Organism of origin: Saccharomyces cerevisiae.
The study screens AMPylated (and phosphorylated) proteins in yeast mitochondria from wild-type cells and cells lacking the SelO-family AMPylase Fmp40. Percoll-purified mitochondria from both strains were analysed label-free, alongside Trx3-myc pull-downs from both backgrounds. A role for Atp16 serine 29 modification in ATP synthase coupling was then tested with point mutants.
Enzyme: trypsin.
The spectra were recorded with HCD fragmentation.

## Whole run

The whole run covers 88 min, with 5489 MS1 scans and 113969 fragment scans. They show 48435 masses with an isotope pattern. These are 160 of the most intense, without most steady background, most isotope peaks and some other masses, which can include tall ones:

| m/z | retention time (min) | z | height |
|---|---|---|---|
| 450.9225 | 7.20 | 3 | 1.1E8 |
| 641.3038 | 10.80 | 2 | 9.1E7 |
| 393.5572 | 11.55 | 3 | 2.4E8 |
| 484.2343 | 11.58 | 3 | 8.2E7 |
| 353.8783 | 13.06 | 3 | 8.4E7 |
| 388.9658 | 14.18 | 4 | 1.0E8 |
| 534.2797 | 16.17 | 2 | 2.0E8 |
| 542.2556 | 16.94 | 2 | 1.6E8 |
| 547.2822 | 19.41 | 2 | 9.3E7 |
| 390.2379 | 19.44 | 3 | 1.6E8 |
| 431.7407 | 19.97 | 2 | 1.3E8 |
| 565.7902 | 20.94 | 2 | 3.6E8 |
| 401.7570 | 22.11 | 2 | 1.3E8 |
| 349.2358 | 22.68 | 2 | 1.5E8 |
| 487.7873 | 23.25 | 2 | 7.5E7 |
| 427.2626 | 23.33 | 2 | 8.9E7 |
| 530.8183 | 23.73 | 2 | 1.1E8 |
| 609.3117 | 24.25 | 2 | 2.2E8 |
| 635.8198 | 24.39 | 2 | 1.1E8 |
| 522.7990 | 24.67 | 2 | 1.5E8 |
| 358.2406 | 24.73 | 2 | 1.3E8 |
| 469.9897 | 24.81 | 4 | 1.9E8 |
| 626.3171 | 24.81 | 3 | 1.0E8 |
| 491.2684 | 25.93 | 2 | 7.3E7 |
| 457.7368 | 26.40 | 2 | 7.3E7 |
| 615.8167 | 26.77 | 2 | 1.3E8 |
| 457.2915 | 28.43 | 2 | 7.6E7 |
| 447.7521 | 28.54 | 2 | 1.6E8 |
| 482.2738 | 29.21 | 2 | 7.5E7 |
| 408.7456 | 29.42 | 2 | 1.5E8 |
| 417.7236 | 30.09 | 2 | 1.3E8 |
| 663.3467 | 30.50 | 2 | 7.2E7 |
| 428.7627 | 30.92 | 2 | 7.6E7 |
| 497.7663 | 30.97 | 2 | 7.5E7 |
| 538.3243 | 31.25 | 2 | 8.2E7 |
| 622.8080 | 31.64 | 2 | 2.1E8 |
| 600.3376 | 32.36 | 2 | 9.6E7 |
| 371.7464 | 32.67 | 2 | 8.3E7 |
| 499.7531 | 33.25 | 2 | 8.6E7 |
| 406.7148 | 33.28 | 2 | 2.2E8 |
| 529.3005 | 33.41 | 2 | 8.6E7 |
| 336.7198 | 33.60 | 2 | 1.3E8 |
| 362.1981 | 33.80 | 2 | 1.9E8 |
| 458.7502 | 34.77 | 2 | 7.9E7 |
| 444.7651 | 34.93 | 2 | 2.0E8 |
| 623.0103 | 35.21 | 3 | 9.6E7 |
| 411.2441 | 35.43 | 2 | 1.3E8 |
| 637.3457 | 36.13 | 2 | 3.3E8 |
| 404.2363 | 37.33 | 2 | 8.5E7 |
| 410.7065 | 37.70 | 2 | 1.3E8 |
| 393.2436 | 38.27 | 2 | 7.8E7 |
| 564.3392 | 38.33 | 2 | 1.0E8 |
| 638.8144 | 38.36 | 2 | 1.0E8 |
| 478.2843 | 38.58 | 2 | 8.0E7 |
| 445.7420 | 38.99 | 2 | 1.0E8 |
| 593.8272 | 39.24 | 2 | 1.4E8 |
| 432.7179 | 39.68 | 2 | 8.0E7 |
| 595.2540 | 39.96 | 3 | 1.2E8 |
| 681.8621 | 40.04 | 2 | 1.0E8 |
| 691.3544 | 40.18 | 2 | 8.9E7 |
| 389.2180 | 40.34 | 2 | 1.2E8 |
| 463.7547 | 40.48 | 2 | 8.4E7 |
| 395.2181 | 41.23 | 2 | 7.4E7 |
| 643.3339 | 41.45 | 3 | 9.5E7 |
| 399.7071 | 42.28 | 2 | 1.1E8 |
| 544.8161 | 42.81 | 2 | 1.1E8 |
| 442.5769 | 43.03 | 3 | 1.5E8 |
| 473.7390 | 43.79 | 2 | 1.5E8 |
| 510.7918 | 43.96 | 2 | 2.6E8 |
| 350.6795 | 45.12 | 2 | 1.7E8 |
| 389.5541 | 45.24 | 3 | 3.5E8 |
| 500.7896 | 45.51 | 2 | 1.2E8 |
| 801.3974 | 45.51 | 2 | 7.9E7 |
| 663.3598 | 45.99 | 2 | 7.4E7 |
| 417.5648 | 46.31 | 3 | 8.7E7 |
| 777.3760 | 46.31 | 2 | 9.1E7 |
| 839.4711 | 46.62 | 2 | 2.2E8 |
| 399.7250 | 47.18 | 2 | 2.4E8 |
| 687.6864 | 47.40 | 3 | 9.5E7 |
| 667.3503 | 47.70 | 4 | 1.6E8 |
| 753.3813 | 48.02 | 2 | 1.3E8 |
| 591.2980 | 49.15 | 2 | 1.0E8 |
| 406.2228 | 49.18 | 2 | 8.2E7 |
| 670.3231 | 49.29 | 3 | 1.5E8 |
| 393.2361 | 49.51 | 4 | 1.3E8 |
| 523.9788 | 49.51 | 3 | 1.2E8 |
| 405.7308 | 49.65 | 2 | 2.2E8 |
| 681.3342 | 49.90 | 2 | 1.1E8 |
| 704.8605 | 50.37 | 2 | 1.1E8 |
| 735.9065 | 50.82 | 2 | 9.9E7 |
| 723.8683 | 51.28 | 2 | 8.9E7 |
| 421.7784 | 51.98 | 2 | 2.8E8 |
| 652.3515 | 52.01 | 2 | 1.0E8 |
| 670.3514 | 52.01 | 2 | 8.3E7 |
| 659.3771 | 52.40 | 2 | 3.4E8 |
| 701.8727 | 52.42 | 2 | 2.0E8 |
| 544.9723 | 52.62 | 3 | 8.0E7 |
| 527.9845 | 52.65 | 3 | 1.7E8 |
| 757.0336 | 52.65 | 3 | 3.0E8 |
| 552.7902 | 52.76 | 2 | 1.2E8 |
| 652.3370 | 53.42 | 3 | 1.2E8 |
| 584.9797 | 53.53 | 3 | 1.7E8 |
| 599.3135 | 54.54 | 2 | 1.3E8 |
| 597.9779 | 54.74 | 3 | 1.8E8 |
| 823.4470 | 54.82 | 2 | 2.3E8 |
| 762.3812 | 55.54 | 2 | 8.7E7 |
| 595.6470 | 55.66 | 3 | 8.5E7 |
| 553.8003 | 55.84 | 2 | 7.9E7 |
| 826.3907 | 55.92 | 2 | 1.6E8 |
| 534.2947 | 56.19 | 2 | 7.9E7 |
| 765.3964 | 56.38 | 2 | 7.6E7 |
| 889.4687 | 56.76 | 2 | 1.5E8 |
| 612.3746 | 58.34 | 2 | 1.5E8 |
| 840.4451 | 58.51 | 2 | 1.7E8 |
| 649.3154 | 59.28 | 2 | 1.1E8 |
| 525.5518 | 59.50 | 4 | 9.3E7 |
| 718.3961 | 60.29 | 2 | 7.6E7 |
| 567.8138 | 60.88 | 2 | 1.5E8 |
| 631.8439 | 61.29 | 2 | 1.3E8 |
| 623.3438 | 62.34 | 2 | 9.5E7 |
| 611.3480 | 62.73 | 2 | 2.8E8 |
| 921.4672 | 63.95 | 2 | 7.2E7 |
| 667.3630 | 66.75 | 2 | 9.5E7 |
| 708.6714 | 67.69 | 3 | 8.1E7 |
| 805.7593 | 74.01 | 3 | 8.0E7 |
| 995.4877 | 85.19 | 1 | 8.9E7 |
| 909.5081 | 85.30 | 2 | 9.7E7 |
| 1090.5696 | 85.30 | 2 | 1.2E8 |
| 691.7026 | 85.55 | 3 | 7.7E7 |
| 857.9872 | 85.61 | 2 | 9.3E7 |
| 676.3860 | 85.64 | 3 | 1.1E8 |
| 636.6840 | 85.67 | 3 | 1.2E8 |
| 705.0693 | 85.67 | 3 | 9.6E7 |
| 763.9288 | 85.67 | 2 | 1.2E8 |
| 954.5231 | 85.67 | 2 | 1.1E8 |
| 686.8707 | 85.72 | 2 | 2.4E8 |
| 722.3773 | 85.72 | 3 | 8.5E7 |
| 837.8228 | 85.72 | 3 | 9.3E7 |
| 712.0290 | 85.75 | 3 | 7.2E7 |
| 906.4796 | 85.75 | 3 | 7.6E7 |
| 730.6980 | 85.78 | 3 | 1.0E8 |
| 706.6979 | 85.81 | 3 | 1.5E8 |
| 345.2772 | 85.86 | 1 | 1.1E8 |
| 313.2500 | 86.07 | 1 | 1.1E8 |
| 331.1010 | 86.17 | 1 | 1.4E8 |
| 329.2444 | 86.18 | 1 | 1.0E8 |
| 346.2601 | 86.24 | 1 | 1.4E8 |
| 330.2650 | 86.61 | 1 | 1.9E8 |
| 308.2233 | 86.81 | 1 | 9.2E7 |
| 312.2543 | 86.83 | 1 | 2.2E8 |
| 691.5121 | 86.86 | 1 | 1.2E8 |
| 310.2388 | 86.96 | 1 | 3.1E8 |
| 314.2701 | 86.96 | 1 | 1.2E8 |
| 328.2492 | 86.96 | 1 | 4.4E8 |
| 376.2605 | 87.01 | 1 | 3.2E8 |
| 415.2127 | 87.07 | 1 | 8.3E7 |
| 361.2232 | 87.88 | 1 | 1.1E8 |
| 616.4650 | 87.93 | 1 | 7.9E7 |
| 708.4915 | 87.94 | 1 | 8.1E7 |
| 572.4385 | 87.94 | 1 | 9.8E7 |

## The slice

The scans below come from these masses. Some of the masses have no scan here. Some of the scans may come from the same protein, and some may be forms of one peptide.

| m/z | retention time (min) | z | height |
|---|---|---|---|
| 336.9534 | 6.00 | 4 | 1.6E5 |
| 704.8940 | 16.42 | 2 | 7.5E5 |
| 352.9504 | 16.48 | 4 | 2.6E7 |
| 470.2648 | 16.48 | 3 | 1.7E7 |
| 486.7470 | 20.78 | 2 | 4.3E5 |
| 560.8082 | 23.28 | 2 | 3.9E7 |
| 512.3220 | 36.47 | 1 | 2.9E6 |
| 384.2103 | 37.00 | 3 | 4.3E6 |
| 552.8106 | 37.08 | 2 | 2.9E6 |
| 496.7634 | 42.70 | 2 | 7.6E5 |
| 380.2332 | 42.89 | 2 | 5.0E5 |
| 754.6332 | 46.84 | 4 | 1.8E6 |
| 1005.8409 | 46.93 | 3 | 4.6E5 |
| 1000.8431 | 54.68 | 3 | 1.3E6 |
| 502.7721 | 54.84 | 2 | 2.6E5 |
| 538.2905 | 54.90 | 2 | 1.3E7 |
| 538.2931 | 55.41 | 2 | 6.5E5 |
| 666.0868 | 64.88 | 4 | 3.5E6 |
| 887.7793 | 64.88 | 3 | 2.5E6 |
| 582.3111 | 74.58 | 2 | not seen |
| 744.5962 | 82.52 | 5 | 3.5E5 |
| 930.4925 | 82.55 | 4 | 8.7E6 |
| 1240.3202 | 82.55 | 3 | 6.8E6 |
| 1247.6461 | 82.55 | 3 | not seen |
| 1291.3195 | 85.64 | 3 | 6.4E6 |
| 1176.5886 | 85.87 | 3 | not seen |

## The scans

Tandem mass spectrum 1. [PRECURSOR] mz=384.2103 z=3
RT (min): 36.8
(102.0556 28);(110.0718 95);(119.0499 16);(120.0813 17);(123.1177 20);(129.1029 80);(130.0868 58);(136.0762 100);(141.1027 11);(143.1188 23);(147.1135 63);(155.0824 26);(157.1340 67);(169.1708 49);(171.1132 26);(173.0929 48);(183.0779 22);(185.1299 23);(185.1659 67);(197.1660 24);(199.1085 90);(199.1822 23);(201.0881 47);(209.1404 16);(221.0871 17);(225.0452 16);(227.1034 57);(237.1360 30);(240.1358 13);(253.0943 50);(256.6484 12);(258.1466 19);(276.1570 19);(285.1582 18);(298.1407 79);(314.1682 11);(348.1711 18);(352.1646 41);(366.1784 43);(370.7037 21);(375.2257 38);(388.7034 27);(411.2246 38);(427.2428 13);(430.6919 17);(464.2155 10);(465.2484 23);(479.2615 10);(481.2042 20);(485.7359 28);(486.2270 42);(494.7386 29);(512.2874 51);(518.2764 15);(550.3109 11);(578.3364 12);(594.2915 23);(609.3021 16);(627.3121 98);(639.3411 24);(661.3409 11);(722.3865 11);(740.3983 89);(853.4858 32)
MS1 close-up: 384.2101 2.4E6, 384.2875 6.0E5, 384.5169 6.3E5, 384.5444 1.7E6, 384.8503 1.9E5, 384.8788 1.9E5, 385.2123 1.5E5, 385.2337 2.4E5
Fragment matches: Imm-E = 102.0556, Imm-H = 110.0718, y1-H2O = 129.1029, y1-NH3 = 130.0868, y1 = 147.1135, internal AL-CO = 157.1340, internal EA-CO = 173.0929, internal EA-H2O = 183.0779, internal AL = 185.1299, a2 = 199.1085, internal EA = 201.0881, internal HV-CO = 209.1404, b2 = 227.1034, internal HV = 237.1360, internal DH = 253.0943, y4++ = 256.6484, y2-H2O = 258.1466, y2 = 276.1570, b3 = 298.1407, internal DHV = 352.1646, internal IDH = 366.1784, y6++ = 370.7037, y3 = 375.2257, b7++ = 388.7034, b4 = 411.2246, y7++ = 427.2428, internal IDHV = 465.2484, internal LIDH = 479.2615, internal DHVE = 481.2042, y4 = 512.2874, y9-H2O++ = 518.2764, y5-H2O = 609.3021, y5 = 627.3121, b6 = 639.3411, y6-H2O = 722.3865, y6 = 740.3983, y7 = 853.4858
Ranked matches:
* PEALIDHVEK | 99%
Source protein: Acetyl-CoA hydrolase (ACH1, P32316)

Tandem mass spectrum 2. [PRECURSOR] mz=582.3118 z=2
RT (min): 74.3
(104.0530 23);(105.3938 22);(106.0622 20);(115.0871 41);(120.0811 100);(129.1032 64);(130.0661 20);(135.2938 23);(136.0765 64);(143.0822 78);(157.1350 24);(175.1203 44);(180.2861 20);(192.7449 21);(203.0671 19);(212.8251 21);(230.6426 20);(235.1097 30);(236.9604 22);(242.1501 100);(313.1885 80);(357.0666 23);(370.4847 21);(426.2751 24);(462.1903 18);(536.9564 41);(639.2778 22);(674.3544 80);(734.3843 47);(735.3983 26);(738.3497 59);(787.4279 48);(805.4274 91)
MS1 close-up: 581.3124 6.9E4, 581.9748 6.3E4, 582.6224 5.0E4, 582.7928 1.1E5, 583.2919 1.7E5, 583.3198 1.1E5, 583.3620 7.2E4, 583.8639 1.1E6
Fragment matches: Imm-M = 104.0530, a1 = 115.0871, b1 = 143.0822, y1 = 175.1203, b2 = 242.1501, b3 = 313.1885, b4 = 426.2751, y5 = 639.2778, y6-CH4SO = 674.3544, y6 = 738.3497
Ranked matches:
* [Carbamyl]-VVAIVESTM[Oxidation]R | 90%
Source protein: Acetyl-CoA hydrolase (ACH1, P32316)

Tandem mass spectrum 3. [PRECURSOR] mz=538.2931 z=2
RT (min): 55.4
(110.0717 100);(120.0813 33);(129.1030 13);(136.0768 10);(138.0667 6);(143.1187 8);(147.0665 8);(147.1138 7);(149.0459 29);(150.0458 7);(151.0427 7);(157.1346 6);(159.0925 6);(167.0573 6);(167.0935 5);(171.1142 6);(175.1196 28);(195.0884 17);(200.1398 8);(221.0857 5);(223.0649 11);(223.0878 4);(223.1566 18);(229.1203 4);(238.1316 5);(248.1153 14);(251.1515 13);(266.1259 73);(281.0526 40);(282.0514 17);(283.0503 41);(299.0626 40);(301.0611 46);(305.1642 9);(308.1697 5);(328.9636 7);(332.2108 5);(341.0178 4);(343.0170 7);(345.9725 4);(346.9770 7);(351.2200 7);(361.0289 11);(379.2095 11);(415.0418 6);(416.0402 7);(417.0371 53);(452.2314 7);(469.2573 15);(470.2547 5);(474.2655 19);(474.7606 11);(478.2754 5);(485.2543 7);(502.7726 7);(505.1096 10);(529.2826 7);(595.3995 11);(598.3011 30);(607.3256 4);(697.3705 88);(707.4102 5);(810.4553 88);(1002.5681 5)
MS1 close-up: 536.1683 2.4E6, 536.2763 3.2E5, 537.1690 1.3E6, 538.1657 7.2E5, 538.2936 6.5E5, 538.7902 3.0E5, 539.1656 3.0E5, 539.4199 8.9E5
Fragment matches: Imm-H = 110.0717, Imm-F = 120.0813, internal GH-CO = 167.0935, y1 = 175.1196, internal GH = 195.0884, internal HL-CO = 223.1566, internal VE = 229.1203, a3 = 238.1316, b3-H2O = 248.1153, internal HL = 251.1515, b3 = 266.1259, y2-NH3 = 305.1642, b4 = 379.2095, y3-NH3 = 452.2314, y3 = 469.2573, y7++ = 474.2655, b5 = 478.2754, y8++ = 502.7726, parent-H2O++ = 529.2826, y4 = 598.3011, b6 = 607.3256, y5 = 697.3705, y6 = 810.4553
Ranked matches:
* AGHLVEFFR | 99%
Source protein: Acetyl-CoA hydrolase (ACH1, P32316)

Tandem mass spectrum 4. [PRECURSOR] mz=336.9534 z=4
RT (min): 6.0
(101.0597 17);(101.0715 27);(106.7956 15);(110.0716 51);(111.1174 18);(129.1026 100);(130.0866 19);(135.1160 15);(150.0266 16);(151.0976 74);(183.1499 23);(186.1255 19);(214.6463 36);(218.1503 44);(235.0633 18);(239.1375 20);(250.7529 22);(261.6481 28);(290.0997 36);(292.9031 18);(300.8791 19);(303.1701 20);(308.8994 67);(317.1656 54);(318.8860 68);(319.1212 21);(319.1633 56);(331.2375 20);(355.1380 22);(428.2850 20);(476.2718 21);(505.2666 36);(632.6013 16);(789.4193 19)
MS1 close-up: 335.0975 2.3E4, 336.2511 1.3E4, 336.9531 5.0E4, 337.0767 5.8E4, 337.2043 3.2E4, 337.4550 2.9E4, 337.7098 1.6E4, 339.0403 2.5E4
Fragment matches: Imm-Q = 101.0715, Imm-H = 110.0716, y1-H2O = 129.1026, y1-NH3 = 130.0866, y4++ = 214.6463, y2 = 218.1503, b5++ = 317.1656, y3 = 331.2375, y4 = 428.2850, b4 = 505.2666, b7 = 789.4193
Ranked matches:
* [Carbamyl]-RAPHQVGKPIAK | 80%
* other | 20%
Source protein: Acetyl-CoA hydrolase (ACH1, P32316), if the peptide is right

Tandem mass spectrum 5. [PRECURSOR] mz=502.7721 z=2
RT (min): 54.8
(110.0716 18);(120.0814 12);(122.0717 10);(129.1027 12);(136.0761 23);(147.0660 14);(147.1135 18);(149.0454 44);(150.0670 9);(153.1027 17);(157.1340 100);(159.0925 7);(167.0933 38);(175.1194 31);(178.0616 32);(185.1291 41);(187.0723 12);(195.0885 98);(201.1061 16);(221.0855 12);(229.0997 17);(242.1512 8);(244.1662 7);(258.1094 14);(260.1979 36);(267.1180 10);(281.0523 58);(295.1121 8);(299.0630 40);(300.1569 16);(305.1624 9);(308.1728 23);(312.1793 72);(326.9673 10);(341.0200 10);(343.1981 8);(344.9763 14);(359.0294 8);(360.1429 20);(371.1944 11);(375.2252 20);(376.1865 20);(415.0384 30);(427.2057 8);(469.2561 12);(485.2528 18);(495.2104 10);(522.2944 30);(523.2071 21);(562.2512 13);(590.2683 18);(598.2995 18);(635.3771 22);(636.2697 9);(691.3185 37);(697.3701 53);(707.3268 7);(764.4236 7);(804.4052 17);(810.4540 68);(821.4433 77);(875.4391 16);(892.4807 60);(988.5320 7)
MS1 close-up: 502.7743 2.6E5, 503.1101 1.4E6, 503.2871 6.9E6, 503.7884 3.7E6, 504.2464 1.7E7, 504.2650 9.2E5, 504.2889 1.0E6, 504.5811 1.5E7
Relative to scan 3, the neutral mass is about 71.04 Da lighter. Recurring here: that scan's y1, y3, y4, y5 and y6. Shifted by that mass: scan 3's b3 to 195.0885 (b2 here), b4 to 308.1728 (b3 here).
Fragment matches: Imm-H = 110.0716, Imm-F = 120.0814, a2 = 167.0933, y1 = 175.1194, b2 = 195.0885, y2-NH3 = 305.1624, b3 = 308.1728, internal VEF = 376.1865, y3 = 469.2561, y4 = 598.2995, y5 = 697.3701, y6 = 810.4540
Ranked matches:
* GHLVEFFR | 99%
Source protein: Acetyl-CoA hydrolase (ACH1, P32316)

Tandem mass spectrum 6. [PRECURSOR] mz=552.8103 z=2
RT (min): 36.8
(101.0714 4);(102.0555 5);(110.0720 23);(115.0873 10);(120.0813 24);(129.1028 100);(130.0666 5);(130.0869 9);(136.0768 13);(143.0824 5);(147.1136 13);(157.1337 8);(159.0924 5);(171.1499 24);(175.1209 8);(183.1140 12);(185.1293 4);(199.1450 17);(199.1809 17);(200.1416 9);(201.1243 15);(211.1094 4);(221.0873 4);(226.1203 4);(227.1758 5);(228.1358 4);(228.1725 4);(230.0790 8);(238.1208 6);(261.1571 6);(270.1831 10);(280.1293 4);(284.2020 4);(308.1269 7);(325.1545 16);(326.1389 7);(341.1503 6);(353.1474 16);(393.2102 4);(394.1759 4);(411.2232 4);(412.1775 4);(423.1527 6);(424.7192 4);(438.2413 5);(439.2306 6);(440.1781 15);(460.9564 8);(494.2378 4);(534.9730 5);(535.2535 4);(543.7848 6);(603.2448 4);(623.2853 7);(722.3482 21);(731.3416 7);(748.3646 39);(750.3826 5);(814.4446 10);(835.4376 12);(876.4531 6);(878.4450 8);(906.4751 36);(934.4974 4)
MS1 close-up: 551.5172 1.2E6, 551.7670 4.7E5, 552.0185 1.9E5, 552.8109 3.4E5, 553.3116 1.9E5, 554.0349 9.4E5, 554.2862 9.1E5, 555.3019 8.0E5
Fragment matches: Imm-E = 102.0555, a2 = 171.1499, y1 = 175.1209, b2 = 199.1450, b3 = 270.1831, y4 = 494.2378, y5 = 623.2853, y6 = 722.3482, y7 = 835.4376, y8 = 906.4751
Ranked matches:
* VVAIVESTMR | 99%
Source protein: Acetyl-CoA hydrolase (ACH1, P32316)

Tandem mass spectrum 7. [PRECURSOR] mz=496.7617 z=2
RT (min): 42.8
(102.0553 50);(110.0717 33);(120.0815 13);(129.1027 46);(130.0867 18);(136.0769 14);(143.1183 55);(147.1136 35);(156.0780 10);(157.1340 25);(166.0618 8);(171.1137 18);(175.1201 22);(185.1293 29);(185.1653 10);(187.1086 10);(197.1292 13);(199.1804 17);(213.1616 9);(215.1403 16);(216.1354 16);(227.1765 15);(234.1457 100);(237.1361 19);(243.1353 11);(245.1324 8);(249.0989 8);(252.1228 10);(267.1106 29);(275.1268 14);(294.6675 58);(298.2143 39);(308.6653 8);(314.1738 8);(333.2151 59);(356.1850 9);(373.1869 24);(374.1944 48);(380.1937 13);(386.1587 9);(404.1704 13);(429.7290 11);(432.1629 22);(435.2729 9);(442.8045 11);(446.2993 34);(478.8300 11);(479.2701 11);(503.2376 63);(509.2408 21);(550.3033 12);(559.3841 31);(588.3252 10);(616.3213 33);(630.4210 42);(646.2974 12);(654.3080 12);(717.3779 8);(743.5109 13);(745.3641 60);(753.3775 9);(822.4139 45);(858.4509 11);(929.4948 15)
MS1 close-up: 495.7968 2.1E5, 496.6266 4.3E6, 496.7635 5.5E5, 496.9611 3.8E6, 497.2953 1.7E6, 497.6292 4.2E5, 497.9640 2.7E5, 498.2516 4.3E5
Fragment matches: Imm-F = 120.0815, a2 = 143.1183, b2 = 171.1137, y1 = 175.1201, y7-H2O++ = 374.1944, y3 = 435.2729, y4 = 550.3033, y8 = 822.4139
Ranked matches:
* GLGGSADFLR | 50%
* other | 50%
Source protein: Acetyl-CoA hydrolase (ACH1, P32316), if the peptide is right

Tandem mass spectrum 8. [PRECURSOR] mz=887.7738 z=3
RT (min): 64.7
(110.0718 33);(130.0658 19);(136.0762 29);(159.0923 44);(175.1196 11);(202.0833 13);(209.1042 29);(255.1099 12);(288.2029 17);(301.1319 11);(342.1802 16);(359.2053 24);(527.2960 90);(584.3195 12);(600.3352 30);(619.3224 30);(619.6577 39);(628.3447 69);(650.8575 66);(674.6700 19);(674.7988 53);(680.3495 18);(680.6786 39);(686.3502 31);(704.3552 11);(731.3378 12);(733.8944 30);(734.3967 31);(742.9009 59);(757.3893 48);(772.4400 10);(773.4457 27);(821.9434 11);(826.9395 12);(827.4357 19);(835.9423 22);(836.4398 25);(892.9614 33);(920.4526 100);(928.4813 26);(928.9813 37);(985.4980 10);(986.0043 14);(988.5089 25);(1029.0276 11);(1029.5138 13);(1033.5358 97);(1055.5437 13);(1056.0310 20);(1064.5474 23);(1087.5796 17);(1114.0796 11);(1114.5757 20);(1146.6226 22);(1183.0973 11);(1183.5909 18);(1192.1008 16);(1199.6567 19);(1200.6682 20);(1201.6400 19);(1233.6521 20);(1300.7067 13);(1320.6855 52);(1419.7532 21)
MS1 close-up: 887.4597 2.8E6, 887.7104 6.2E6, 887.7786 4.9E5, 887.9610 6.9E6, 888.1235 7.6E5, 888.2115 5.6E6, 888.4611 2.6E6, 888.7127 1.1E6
Fragment matches: Imm-H = 110.0718, y1 = 175.1196, y2 = 288.2029, b12++ = 674.7988, b13++ = 731.3378, y7 = 772.4400, y9 = 988.5089, y10 = 1087.5796, y21++ = 1183.5909, y11 = 1200.6682
Ranked matches:
* ASHVDQTEHDLDILVTDQGLADLR | 85%
* other | 15%
Source protein: Acetyl-CoA hydrolase (ACH1, P32316)

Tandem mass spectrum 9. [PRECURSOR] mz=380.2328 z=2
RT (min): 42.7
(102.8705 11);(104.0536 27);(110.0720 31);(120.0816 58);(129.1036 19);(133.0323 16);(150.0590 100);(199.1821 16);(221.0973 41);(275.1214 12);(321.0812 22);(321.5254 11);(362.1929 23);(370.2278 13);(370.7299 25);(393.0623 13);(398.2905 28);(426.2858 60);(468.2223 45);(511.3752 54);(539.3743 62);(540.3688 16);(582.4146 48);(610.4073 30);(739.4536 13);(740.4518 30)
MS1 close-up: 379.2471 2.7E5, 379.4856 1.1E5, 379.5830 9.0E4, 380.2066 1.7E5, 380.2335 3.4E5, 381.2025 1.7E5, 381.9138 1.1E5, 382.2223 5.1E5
Fragment matches: Imm-M = 104.0536, y1 = 150.0590, y2 = 221.0973, a4 = 398.2905, b4 = 426.2858, a5 = 511.3752, b5 = 539.3743, a6 = 582.4146, b6 = 610.4073
Ranked matches:
* RLGVIAM | 85%
* other | 15%
Source protein: Acetyl-CoA hydrolase (ACH1, P32316)

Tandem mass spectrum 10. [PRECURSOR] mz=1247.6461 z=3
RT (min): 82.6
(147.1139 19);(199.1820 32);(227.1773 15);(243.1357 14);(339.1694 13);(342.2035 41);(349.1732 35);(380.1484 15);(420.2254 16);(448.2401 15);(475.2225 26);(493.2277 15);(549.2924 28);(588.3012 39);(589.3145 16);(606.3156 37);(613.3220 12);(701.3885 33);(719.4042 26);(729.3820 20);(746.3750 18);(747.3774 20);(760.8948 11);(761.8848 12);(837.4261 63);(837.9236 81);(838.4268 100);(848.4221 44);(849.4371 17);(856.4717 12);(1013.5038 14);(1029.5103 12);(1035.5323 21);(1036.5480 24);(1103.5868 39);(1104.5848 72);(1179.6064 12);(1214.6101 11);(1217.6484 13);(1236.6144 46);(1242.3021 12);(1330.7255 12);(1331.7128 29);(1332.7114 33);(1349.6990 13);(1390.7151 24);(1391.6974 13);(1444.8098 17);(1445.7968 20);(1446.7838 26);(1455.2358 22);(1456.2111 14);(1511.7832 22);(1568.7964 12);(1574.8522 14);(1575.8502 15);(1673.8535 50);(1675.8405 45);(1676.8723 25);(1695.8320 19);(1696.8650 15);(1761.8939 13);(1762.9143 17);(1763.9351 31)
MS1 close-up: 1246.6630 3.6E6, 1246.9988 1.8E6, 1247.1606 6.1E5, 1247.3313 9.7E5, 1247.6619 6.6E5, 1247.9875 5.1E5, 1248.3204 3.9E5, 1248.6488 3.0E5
Fragment matches: y1 = 147.1139, a2 = 199.1820, b2 = 227.1773, internal PGPS = 339.1694, b3 = 342.2035, y3 = 349.1732, internal DYT = 380.1484, y4 = 448.2401, internal LDYT = 493.2277, y5 = 549.2924, b5-H2O = 588.3012, b5 = 606.3156, b6-H2O = 701.3885, b6 = 719.4042, y17++ = 837.4261, y17++ iso1 = 837.9236, y17++ iso2 = 838.4268, y9 = 1035.5323, y11 = 1179.6064, y12 = 1236.6144, y28++ = 1390.7151, b13 = 1445.7968, y29++ = 1455.2358, y30++ = 1511.7832, b14 = 1574.8522, b14 iso1 = 1575.8502, y17 = 1673.8535, b33++ = 1696.8650
Ranked matches:
* ILDYTIIEATAIKEDGSIVPGPSVGGSPEFITVSDK plus a sodium ion in place of a proton (+21.982 Da), site not determined | 40%
* other | 60%
Source protein: Acetyl-CoA hydrolase (ACH1, P32316), if the peptide is right

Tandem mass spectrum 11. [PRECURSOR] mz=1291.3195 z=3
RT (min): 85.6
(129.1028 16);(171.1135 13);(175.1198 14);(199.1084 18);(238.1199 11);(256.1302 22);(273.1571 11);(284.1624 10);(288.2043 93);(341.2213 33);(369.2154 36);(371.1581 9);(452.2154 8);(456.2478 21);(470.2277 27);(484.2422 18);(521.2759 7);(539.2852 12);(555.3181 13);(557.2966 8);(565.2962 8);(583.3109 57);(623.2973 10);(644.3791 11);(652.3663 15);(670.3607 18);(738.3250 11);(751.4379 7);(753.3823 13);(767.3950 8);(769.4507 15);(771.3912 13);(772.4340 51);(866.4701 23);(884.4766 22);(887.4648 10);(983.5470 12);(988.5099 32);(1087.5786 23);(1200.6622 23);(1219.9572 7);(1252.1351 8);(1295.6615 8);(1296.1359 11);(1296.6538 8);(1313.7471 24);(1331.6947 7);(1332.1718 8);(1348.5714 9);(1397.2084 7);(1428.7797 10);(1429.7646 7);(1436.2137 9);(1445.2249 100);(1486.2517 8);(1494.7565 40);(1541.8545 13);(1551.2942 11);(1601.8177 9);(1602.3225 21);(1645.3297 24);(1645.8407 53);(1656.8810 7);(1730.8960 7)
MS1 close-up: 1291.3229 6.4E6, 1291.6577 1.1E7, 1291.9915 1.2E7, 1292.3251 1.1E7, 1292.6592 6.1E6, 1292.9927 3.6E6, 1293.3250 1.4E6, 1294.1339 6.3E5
Compared with scan 8, this peptide measures about 1210.64 Da heavier. Shared peaks include scan 8's y1, y2, y7, y9, y10 and y11.
Fragment matches: internal GI = 171.1135, y1 = 175.1198, internal PT = 199.1084, internal PTG-H2O = 238.1199, internal PTG = 256.1302, a3 = 284.1624, y2 = 288.2043, internal PTGI = 369.2154, internal DPTG = 371.1581, b5-H2O = 452.2154, internal PTGIS = 456.2478, b5 = 470.2277, a6 = 555.3181, internal PTGIST = 557.2966, b6-H2O = 565.2962, b6 = 583.3109, internal PMASHV = 623.2973, y6 = 644.3791, b8-H2O = 753.3823, b8 = 771.3912, y7 = 772.4340, b9-H2O = 866.4701, b9 = 884.4766, y8 = 887.4648, b10 = 983.5470, y9 = 988.5099, y10 = 1087.5786, y11 = 1200.6622, y34+++ = 1219.9572, y22++ = 1252.1351, y23++ = 1295.6615, y12 = 1313.7471, y13 = 1428.7797, y26-H2O++ = 1436.2137, y26++ = 1445.2249, y27++ = 1494.7565, y14 = 1541.8545, y28++ = 1551.2942, y29++ = 1601.8177, y29++ iso1 = 1602.3225, y30++ = 1645.3297, y30++ iso1 = 1645.8407, y15 = 1656.8810
Ranked matches:
* VDPTGISTIVPMASHVDQTEHDLDILVTDQGLADLR | 99%
Source protein: Acetyl-CoA hydrolase (ACH1, P32316)

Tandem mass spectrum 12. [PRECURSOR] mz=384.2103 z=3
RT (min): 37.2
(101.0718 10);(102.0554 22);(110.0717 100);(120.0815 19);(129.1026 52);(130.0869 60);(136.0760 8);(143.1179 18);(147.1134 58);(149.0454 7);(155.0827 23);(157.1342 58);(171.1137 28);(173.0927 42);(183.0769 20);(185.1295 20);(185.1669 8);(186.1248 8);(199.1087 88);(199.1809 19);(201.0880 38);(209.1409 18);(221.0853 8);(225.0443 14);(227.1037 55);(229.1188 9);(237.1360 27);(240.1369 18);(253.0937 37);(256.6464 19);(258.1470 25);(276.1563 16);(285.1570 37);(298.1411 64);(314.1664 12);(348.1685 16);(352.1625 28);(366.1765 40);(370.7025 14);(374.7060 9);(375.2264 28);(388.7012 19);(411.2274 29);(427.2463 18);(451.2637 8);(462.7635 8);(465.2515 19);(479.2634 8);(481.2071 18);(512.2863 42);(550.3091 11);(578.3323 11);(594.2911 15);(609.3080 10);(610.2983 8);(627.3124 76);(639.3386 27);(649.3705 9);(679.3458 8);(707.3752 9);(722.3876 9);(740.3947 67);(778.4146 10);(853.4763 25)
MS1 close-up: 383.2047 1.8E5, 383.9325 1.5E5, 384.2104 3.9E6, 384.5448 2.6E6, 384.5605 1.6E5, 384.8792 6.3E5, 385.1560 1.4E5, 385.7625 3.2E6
Same precursor as scan 1 and at about the same time. The peaks in common include scan 1's y3, y4, y4++, y5, y6, y6++, y7 and y7++.
Fragment matches: Imm-E = 102.0554, Imm-H = 110.0717, y1-H2O = 129.1026, y1-NH3 = 130.0869, y1 = 147.1134, internal AL-CO = 157.1342, internal EA-CO = 173.0927, internal EA-H2O = 183.0769, internal AL = 185.1295, a2 = 199.1087, internal EA = 201.0880, internal HV-CO = 209.1409, b2 = 227.1037, internal ID = 229.1188, internal HV = 237.1360, internal DH = 253.0937, y4++ = 256.6464, y2-H2O = 258.1470, y2 = 276.1563, b3 = 298.1411, internal DHV = 352.1625, internal IDH = 366.1765, y6++ = 370.7025, y3 = 375.2264, b7++ = 388.7012, b4 = 411.2274, y7++ = 427.2463, y8++ = 462.7635, internal IDHV = 465.2515, internal LIDH = 479.2634, internal DHVE = 481.2071, y4 = 512.2863, y5-H2O = 609.3080, y5 = 627.3124, b6 = 639.3386, y6-H2O = 722.3876, y6 = 740.3947, y7 = 853.4763
Ranked matches:
* PEALIDHVEK | 99%
Source protein: Acetyl-CoA hydrolase (ACH1, P32316)

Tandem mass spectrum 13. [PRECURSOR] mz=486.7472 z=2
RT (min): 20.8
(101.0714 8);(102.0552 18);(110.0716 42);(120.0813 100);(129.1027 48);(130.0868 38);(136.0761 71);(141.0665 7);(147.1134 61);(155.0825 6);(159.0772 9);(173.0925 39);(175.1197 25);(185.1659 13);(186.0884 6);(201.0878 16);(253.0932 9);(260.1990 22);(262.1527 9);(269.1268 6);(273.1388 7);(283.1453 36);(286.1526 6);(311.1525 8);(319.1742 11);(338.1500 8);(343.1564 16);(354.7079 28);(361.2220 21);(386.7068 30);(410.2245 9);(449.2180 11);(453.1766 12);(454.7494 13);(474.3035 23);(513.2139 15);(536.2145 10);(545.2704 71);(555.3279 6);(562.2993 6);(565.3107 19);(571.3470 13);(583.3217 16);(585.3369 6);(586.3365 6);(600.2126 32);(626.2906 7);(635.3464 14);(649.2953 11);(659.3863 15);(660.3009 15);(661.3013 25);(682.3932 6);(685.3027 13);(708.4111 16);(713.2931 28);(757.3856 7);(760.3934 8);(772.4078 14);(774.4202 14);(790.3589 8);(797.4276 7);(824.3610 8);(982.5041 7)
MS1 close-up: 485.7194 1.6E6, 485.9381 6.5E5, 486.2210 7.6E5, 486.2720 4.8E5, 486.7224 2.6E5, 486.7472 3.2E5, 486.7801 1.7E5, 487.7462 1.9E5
Fragment matches: Imm-E = 102.0552, Imm-H = 110.0716, y1-H2O = 129.1027, y1-NH3 = 130.0868, y1 = 147.1134, a2 = 173.0925, b2 = 201.0878, y2 = 260.1990, b3 = 338.1500, y6-CH4SO++ = 354.7079, y6++ = 386.7068, b4 = 453.1766, parent-CH4SO++ = 454.7494, internal HDM[Oxidation]I = 513.2139, b5-CH4SO = 536.2145, y5-CH4SO = 571.3470, b5 = 600.2126, y5 = 635.3464, b6-CH4SO = 649.2953, a6 = 685.3027, y6-CH4SO = 708.4111, b6 = 713.2931, y6 = 772.4078
Ranked matches:
* AEHDM[Oxidation]IIK | 99%
Source protein: Acetyl-CoA hydrolase (ACH1, P32316)

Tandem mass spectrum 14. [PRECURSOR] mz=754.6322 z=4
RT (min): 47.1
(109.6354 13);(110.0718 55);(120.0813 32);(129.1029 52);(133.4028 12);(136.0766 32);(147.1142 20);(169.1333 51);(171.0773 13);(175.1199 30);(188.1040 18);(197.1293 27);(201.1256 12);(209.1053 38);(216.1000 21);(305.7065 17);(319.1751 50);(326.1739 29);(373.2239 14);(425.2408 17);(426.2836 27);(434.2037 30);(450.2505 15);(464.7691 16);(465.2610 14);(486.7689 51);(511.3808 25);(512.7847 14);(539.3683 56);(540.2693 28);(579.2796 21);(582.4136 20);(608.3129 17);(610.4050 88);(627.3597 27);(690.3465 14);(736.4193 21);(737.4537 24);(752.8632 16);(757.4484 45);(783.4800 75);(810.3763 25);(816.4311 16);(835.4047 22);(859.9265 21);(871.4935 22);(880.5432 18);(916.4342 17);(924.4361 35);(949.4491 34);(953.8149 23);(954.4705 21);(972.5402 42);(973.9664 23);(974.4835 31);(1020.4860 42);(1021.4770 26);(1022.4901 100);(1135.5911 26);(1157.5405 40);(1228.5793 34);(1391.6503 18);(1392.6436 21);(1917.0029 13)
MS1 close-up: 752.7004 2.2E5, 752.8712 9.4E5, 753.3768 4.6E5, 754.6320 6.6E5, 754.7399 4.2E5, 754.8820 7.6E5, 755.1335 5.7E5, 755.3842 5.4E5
Against scan 9, the neutral mass is about 2256.05 Da heavier. The peaks in common include scan 9's b4, b5 and b6.
Fragment matches: Imm-H = 110.0718, Imm-Y = 136.0766, internal PV-CO = 169.1333, y1 = 175.1199, internal NT-CO = 188.1040, internal PV = 197.1293, internal AH = 209.1053, internal NT = 216.1000, b6++ = 305.7065, y3 = 319.1751, internal PVE = 326.1739, internal PVEV = 425.2408, b4 = 426.2836, y4 = 434.2037, b9++ = 486.7689, b5 = 539.3683, internal PVEVD = 540.2693, y11++ = 579.2796, a6 = 582.4136, b6 = 610.4050, y14++ = 752.8632, b7 = 757.4484, y15++ = 810.3763, y8 = 835.4047, y16++ = 859.9265, b8 = 871.4935, y17++ = 924.4361, y9 = 949.4491, y27+++ = 953.8149, b9 = 972.5402, y18++ = 973.9664, y10 = 1020.4860, y19++ = 1022.4901, y11 = 1157.5405, y12 = 1228.5793, y13 = 1391.6503, y13 iso1 = 1392.6436
Ranked matches:
* RLGVIAM[Oxidation]NTPVEVDIYAHANSTNVN[Deamidated]GSR | 99%
Source protein: Acetyl-CoA hydrolase (ACH1, P32316)

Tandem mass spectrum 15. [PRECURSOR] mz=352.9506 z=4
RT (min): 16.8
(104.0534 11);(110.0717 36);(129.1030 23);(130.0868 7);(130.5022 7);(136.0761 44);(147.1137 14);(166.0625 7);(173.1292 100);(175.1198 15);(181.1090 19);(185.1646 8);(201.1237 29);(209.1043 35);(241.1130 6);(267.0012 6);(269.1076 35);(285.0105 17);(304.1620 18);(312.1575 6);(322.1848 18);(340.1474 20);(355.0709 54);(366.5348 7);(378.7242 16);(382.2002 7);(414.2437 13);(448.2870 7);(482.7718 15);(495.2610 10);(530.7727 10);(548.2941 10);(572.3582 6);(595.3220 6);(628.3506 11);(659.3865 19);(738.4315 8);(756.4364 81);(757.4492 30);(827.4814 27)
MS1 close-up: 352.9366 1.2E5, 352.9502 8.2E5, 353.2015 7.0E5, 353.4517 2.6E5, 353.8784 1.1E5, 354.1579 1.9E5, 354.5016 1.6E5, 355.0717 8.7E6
Fragment matches: Imm-M = 104.0534, Imm-H = 110.0717, y1-H2O = 129.1030, y1-NH3 = 130.0868, y1 = 147.1137, a2 = 173.1292, internal HA-CO = 181.1090, b2 = 201.1237, internal HA = 209.1043, internal MH-CO = 241.1130, internal MH = 269.1076, y9+++ = 322.1848, internal MHA = 340.1474, y7++ = 378.7242, y8++ = 414.2437, y9++ = 482.7718, y10++ = 548.2941, y5 = 572.3582, y6 = 659.3865, y7-H2O = 738.4315, y7 = 756.4364, y8 = 827.4814
Ranked matches:
* LSIMHAPSARPTK | 99%
Source protein: Acetyl-CoA hydrolase (ACH1, P32316)

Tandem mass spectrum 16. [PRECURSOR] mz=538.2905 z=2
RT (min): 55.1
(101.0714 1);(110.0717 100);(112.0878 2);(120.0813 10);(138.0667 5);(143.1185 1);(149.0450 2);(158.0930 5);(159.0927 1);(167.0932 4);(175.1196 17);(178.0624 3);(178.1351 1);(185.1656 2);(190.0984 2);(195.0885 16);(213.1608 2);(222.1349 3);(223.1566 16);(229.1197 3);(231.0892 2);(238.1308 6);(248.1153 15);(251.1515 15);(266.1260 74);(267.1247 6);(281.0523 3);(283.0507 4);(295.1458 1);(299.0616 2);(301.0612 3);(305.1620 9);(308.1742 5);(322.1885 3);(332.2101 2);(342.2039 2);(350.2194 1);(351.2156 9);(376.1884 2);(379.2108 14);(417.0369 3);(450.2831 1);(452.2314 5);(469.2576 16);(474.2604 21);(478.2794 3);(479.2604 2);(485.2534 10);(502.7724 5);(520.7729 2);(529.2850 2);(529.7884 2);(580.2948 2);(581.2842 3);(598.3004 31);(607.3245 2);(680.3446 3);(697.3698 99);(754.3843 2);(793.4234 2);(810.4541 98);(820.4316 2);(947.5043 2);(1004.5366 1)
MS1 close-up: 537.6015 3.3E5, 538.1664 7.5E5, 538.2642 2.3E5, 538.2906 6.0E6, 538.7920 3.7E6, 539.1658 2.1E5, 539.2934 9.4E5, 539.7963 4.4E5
The same precursor as scan 3 and at about the same time. The peaks in common include that scan's b6, y1, y3, y4, y5, y6, y7++ and y8++.
Fragment matches: a2 = 101.0714, Imm-H = 110.0717, Imm-R-NH3 = 112.0878, Imm-F = 120.0813, y1-NH3 = 158.0930, internal GH-CO = 167.0932, y1 = 175.1196, internal LV-CO = 185.1656, internal GH = 195.0885, internal LV = 213.1608, internal HL-CO = 223.1566, internal VE = 229.1197, a3 = 238.1308, b3-H2O = 248.1153, internal HL = 251.1515, b3 = 266.1260, internal FF = 295.1458, y2-NH3 = 305.1620, internal GHL = 308.1742, y2 = 322.1885, internal LVE = 342.2039, internal HLV = 350.2194, a4 = 351.2156, internal VEF = 376.1884, b4 = 379.2108, a5 = 450.2831, y3-NH3 = 452.2314, y3 = 469.2576, y7++ = 474.2604, b5 = 478.2794, internal HLVE = 479.2604, y8++ = 502.7724, parent-H2O++ = 529.2850, parent-H2O++ iso1 = 529.7884, y4-H2O = 580.2948, y4 = 598.3004, b6 = 607.3245, y5-NH3 = 680.3446, y5 = 697.3698, b7 = 754.3843, y6-NH3 = 793.4234, y6 = 810.4541, y8 = 1004.5366
Ranked matches:
* AGHLVEFFR | 99%
Source protein: Acetyl-CoA hydrolase (ACH1, P32316)

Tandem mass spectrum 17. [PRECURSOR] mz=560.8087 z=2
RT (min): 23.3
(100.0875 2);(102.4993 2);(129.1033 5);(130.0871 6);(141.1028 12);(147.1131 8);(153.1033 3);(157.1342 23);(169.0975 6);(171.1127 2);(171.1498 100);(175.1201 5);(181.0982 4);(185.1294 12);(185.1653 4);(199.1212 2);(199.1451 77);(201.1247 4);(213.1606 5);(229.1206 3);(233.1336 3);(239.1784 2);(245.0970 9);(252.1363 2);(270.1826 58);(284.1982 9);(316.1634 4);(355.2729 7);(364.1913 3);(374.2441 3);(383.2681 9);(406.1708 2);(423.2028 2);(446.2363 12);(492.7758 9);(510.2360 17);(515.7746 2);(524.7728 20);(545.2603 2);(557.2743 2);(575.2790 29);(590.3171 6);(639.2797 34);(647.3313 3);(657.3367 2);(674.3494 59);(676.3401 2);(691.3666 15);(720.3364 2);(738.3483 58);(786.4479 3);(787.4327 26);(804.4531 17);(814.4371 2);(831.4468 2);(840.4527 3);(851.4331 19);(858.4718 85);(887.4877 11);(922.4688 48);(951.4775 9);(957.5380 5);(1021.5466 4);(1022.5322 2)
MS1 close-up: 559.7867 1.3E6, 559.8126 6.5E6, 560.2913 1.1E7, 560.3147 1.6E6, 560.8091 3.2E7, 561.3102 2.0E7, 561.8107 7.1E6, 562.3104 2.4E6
Against scan 6, the neutral mass is about 16.00 Da heavier. The peaks in common include scan 6's b2, b3 and y1. Shifted by that mass: scan 6's y4 to 510.2360, y5 to 639.2797, y6 to 738.3483, y7 to 851.4331, y8 to 922.4688.
Fragment matches: internal AI-CO = 157.1342, internal VA = 171.1127, a2 = 171.1498, y1 = 175.1201, internal AI = 185.1294, internal IV-CO = 185.1653, b2 = 199.1451, internal VE-CO = 201.1247, internal IV = 213.1606, internal VE = 229.1206, b3 = 270.1826, internal VAI = 284.1982, a4 = 355.2729, b4 = 383.2681, y3 = 423.2028, y4-CH4SO = 446.2363, y4 = 510.2360, y5-CH4SO = 575.2790, y5 = 639.2797, y6-CH4SO = 674.3494, y6-H2O = 720.3364, y6 = 738.3483, y7-CH4SO = 787.4327, y7 = 851.4331, y8-CH4SO = 858.4718, y8 = 922.4688, y9-CH4SO = 957.5380, y9 = 1021.5466
Ranked matches:
* VVAIVESTM[Oxidation]R | 99%
Source protein: Acetyl-CoA hydrolase (ACH1, P32316)
Likely co-fragmented peptide: APM[Oxidation]LTTDNLK, 2+, precursor 560.29. Ions: y1 = 147.1131, b2 = 169.0975, y3 = 374.2441, y5 = 590.3171, y6 = 691.3666, y7 = 804.4531

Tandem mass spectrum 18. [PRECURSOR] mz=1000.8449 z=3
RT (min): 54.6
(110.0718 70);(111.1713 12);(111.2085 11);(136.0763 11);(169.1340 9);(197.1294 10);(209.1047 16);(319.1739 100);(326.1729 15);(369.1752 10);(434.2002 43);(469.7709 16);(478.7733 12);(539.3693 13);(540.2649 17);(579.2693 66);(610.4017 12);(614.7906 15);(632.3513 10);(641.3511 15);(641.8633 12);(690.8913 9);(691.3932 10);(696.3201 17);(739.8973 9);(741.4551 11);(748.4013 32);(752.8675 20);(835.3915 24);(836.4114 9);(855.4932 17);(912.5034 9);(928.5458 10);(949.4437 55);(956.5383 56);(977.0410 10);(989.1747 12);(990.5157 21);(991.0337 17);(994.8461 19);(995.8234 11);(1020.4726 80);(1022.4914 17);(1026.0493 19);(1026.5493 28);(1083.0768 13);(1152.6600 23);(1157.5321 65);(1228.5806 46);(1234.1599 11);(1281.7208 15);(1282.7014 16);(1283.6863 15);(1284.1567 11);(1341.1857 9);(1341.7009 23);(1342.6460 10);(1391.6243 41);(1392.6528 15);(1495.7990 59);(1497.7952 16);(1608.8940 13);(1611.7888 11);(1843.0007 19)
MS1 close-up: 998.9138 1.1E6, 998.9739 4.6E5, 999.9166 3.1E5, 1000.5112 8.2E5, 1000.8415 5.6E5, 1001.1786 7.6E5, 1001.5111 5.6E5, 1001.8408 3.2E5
Fragment matches: Imm-H = 110.0718, Imm-Y = 136.0763, internal PV-CO = 169.1340, internal PV = 197.1294, internal AH = 209.1047, y3 = 319.1739, internal PVE = 326.1729, y4 = 434.2002, b9-H2O++ = 469.7709, b9++ = 478.7733, b5 = 539.3693, internal PVEVD = 540.2649, y11++ = 579.2693, b6 = 610.4017, y12++ = 614.7906, b12-H2O++ = 632.3513, b12++ = 641.3511, b13++ = 690.8913, b13++ iso1 = 691.3932, y13++ = 696.3201, b14-NH3++ = 739.8973, b7 = 741.4551, b14++ = 748.4013, y14++ = 752.8675, y8 = 835.3915, b8 = 855.4932, a9 = 928.5458, y9 = 949.4437, b9 = 956.5383, b18++ = 990.5157, parent-NH3+++ = 994.8461, y10 = 1020.4726, y19++ = 1022.4914, b19++ = 1026.0493, b19++ iso1 = 1026.5493, b20++ = 1083.0768, b11 = 1152.6600, y11 = 1157.5321, y12 = 1228.5806, b12 = 1281.7208, b25++ = 1341.1857, y13 = 1391.6243, b14 = 1495.7990, b15 = 1608.8940, b17 = 1843.0007
Ranked matches:
* RLGVIAMNTPVEVDIYAHANSTNVN[Deamidated]GSR picked at isotope +1 | 90%
Source protein: Acetyl-CoA hydrolase (ACH1, P32316)

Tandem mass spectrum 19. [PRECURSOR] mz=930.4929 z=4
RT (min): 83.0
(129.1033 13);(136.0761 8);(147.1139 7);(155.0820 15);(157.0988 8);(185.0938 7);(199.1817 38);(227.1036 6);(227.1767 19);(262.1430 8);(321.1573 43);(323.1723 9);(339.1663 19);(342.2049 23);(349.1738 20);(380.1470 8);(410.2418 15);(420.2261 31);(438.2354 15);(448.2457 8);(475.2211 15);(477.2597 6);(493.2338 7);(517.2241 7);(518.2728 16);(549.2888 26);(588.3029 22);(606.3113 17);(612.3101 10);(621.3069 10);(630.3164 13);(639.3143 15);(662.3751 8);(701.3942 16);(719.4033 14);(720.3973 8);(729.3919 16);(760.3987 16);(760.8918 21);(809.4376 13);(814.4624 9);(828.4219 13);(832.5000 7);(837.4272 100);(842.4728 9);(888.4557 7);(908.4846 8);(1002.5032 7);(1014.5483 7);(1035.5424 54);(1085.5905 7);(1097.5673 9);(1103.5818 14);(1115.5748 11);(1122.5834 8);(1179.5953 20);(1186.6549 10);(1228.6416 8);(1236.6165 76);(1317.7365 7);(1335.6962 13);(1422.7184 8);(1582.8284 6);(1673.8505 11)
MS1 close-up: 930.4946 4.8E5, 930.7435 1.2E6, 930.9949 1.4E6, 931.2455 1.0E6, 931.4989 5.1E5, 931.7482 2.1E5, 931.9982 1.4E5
Fragment matches: y1-H2O = 129.1033, Imm-Y = 136.0761, y1 = 147.1139, internal PG = 155.0820, internal VG = 157.0988, internal PS = 185.0938, a2 = 199.1817, internal PE = 227.1036, b2 = 227.1767, y2 = 262.1430, internal PGPS = 339.1663, b3 = 342.2049, y3 = 349.1738, internal DYT = 380.1470, internal PGPSV = 438.2354, y4 = 448.2457, internal LDYT = 493.2338, y9++ = 518.2728, y5 = 549.2888, b5-H2O = 588.3029, b5 = 606.3113, y6 = 662.3751, b6-H2O = 701.3942, b6 = 719.4033, y15++ = 760.3987, y7 = 809.4376, y17-H2O++ = 828.4219, y17++ = 837.4272, b17-H2O++ = 908.4846, b9-H2O = 1014.5483, y9 = 1035.5424, y10 = 1122.5834, y11 = 1179.5953, b11-H2O = 1186.6549, y12 = 1236.6165, b12 = 1317.7365, y13 = 1335.6962, y14 = 1422.7184, y17 = 1673.8505
Ranked matches:
* ILDYTIIEATAIKEDGSIVPGPSVGGSPEFITVSDK | 99%
Source protein: Acetyl-CoA hydrolase (ACH1, P32316)

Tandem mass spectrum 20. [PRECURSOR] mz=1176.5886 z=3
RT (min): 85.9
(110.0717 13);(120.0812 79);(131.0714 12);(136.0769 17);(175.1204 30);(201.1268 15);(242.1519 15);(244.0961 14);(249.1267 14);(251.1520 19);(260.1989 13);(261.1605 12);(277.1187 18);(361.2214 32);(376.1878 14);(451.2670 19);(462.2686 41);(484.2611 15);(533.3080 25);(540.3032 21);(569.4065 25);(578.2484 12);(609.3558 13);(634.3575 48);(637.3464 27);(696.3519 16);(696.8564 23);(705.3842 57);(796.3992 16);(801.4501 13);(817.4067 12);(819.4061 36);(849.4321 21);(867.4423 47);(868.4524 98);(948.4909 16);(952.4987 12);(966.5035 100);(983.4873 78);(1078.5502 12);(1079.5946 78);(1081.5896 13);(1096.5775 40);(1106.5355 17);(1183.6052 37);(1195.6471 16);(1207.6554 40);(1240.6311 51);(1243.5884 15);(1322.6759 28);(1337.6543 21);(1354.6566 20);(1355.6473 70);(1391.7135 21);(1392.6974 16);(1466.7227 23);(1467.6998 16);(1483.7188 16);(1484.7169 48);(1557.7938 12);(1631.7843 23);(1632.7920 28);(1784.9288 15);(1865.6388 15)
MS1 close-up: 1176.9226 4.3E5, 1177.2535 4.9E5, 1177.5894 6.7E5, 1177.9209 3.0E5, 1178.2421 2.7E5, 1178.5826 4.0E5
Fragment matches: Imm-H = 110.0717, Imm-F = 120.0812, Imm-Y = 136.0769, y1 = 175.1204, internal TV = 201.1268, internal LQ = 242.1519, internal QD = 244.0961, internal FE-CO = 249.1267, b2 = 251.1520, internal FL = 261.1605, internal FE = 277.1187, y3 = 361.2214, internal FLD = 376.1878, b4 = 451.2670, y4 = 462.2686, y5 = 533.3080, b9++ = 540.3032, a5 = 609.3558, y6 = 634.3575, b5 = 637.3464, b12-H2O++ = 696.3519, b12-NH3++ = 696.8564, y7 = 705.3842, b7-H2O = 849.4321, b7 = 867.4423, y8 = 868.4524, b8-H2O = 948.4909, b8 = 966.5035, y9 = 983.4873, y10-H2O = 1078.5502, b9 = 1079.5946, y10 = 1096.5775, y11 = 1183.6052, b10 = 1207.6554, y12 = 1240.6311, b11 = 1322.6759, y13-NH3 = 1337.6543, y13 = 1354.6566, b12-H2O = 1391.7135, b12-NH3 = 1392.6974, y14 = 1483.7188, b15 = 1784.9288
Ranked matches:
* HLTVWTEVLQDSFLDLFENGSLDYATATSVR | 99%
Source protein: Acetyl-CoA hydrolase (ACH1, P32316)

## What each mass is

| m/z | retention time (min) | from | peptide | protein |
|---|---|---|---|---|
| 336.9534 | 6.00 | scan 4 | [Carbamyl]-RAPHQVGKPIAK (uncertain) | ACH1, if the peptide is right |
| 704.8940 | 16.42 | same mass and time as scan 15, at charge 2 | LSIMHAPSARPTK | ACH1 |
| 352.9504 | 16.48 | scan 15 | LSIMHAPSARPTK | ACH1 |
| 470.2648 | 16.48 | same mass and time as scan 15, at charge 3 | LSIMHAPSARPTK | ACH1 |
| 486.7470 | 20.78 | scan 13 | AEHDM[Oxidation]IIK | ACH1 |
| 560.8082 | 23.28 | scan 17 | VVAIVESTM[Oxidation]R | ACH1 |
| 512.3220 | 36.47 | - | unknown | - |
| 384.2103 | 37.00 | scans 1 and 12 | PEALIDHVEK | ACH1 |
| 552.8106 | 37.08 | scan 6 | VVAIVESTMR | ACH1 |
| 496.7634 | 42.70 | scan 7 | GLGGSADFLR (uncertain) | ACH1, if the peptide is right |
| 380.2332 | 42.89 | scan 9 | RLGVIAM | ACH1 |
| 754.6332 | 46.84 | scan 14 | RLGVIAM[Oxidation]NTPVEVDIYAHANSTNVN[Deamidated]GSR | ACH1 |
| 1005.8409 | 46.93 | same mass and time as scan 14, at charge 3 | RLGVIAM[Oxidation]NTPVEVDIYAHANSTNVN[Deamidated]GSR | ACH1 |
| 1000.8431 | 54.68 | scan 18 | RLGVIAMNTPVEVDIYAHANSTNVN[Deamidated]GSR picked at isotope +1 | ACH1 |
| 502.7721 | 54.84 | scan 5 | GHLVEFFR | ACH1 |
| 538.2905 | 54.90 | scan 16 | AGHLVEFFR | ACH1 |
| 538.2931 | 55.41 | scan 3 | AGHLVEFFR | ACH1 |
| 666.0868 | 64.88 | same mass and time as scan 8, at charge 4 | ASHVDQTEHDLDILVTDQGLADLR | ACH1 |
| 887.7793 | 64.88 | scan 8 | ASHVDQTEHDLDILVTDQGLADLR | ACH1 |
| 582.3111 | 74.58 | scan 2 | [Carbamyl]-VVAIVESTM[Oxidation]R | ACH1 |
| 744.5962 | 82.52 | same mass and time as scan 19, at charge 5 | ILDYTIIEATAIKEDGSIVPGPSVGGSPEFITVSDK | ACH1 |
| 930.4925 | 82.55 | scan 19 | ILDYTIIEATAIKEDGSIVPGPSVGGSPEFITVSDK | ACH1 |
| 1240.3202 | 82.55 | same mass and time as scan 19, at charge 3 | ILDYTIIEATAIKEDGSIVPGPSVGGSPEFITVSDK | ACH1 |
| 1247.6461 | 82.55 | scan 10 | ILDYTIIEATAIKEDGSIVPGPSVGGSPEFITVSDK with a sodium ion in place of a proton (+21.982 Da) (unlocalised) (only a guess) | ACH1, if the peptide is right |
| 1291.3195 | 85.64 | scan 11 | VDPTGISTIVPMASHVDQTEHDLDILVTDQGLADLR | ACH1 |
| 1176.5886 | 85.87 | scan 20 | HLTVWTEVLQDSFLDLFENGSLDYATATSVR | ACH1 |

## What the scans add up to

- Scans 1, 2, 3, 5, 6, 8, 9, 11, 12, 13, 14, 15, 16, 17, 18, 19 and 20: 12 peptides of Acetyl-CoA hydrolase (ACH1, P32316). These scans cover residues 51-60, 85-92, 139-174, 225-234, 251-259, 296-326, 362-389 and 406-454 of its 526 residues. Scans 4, 7 and 10 may belong here too.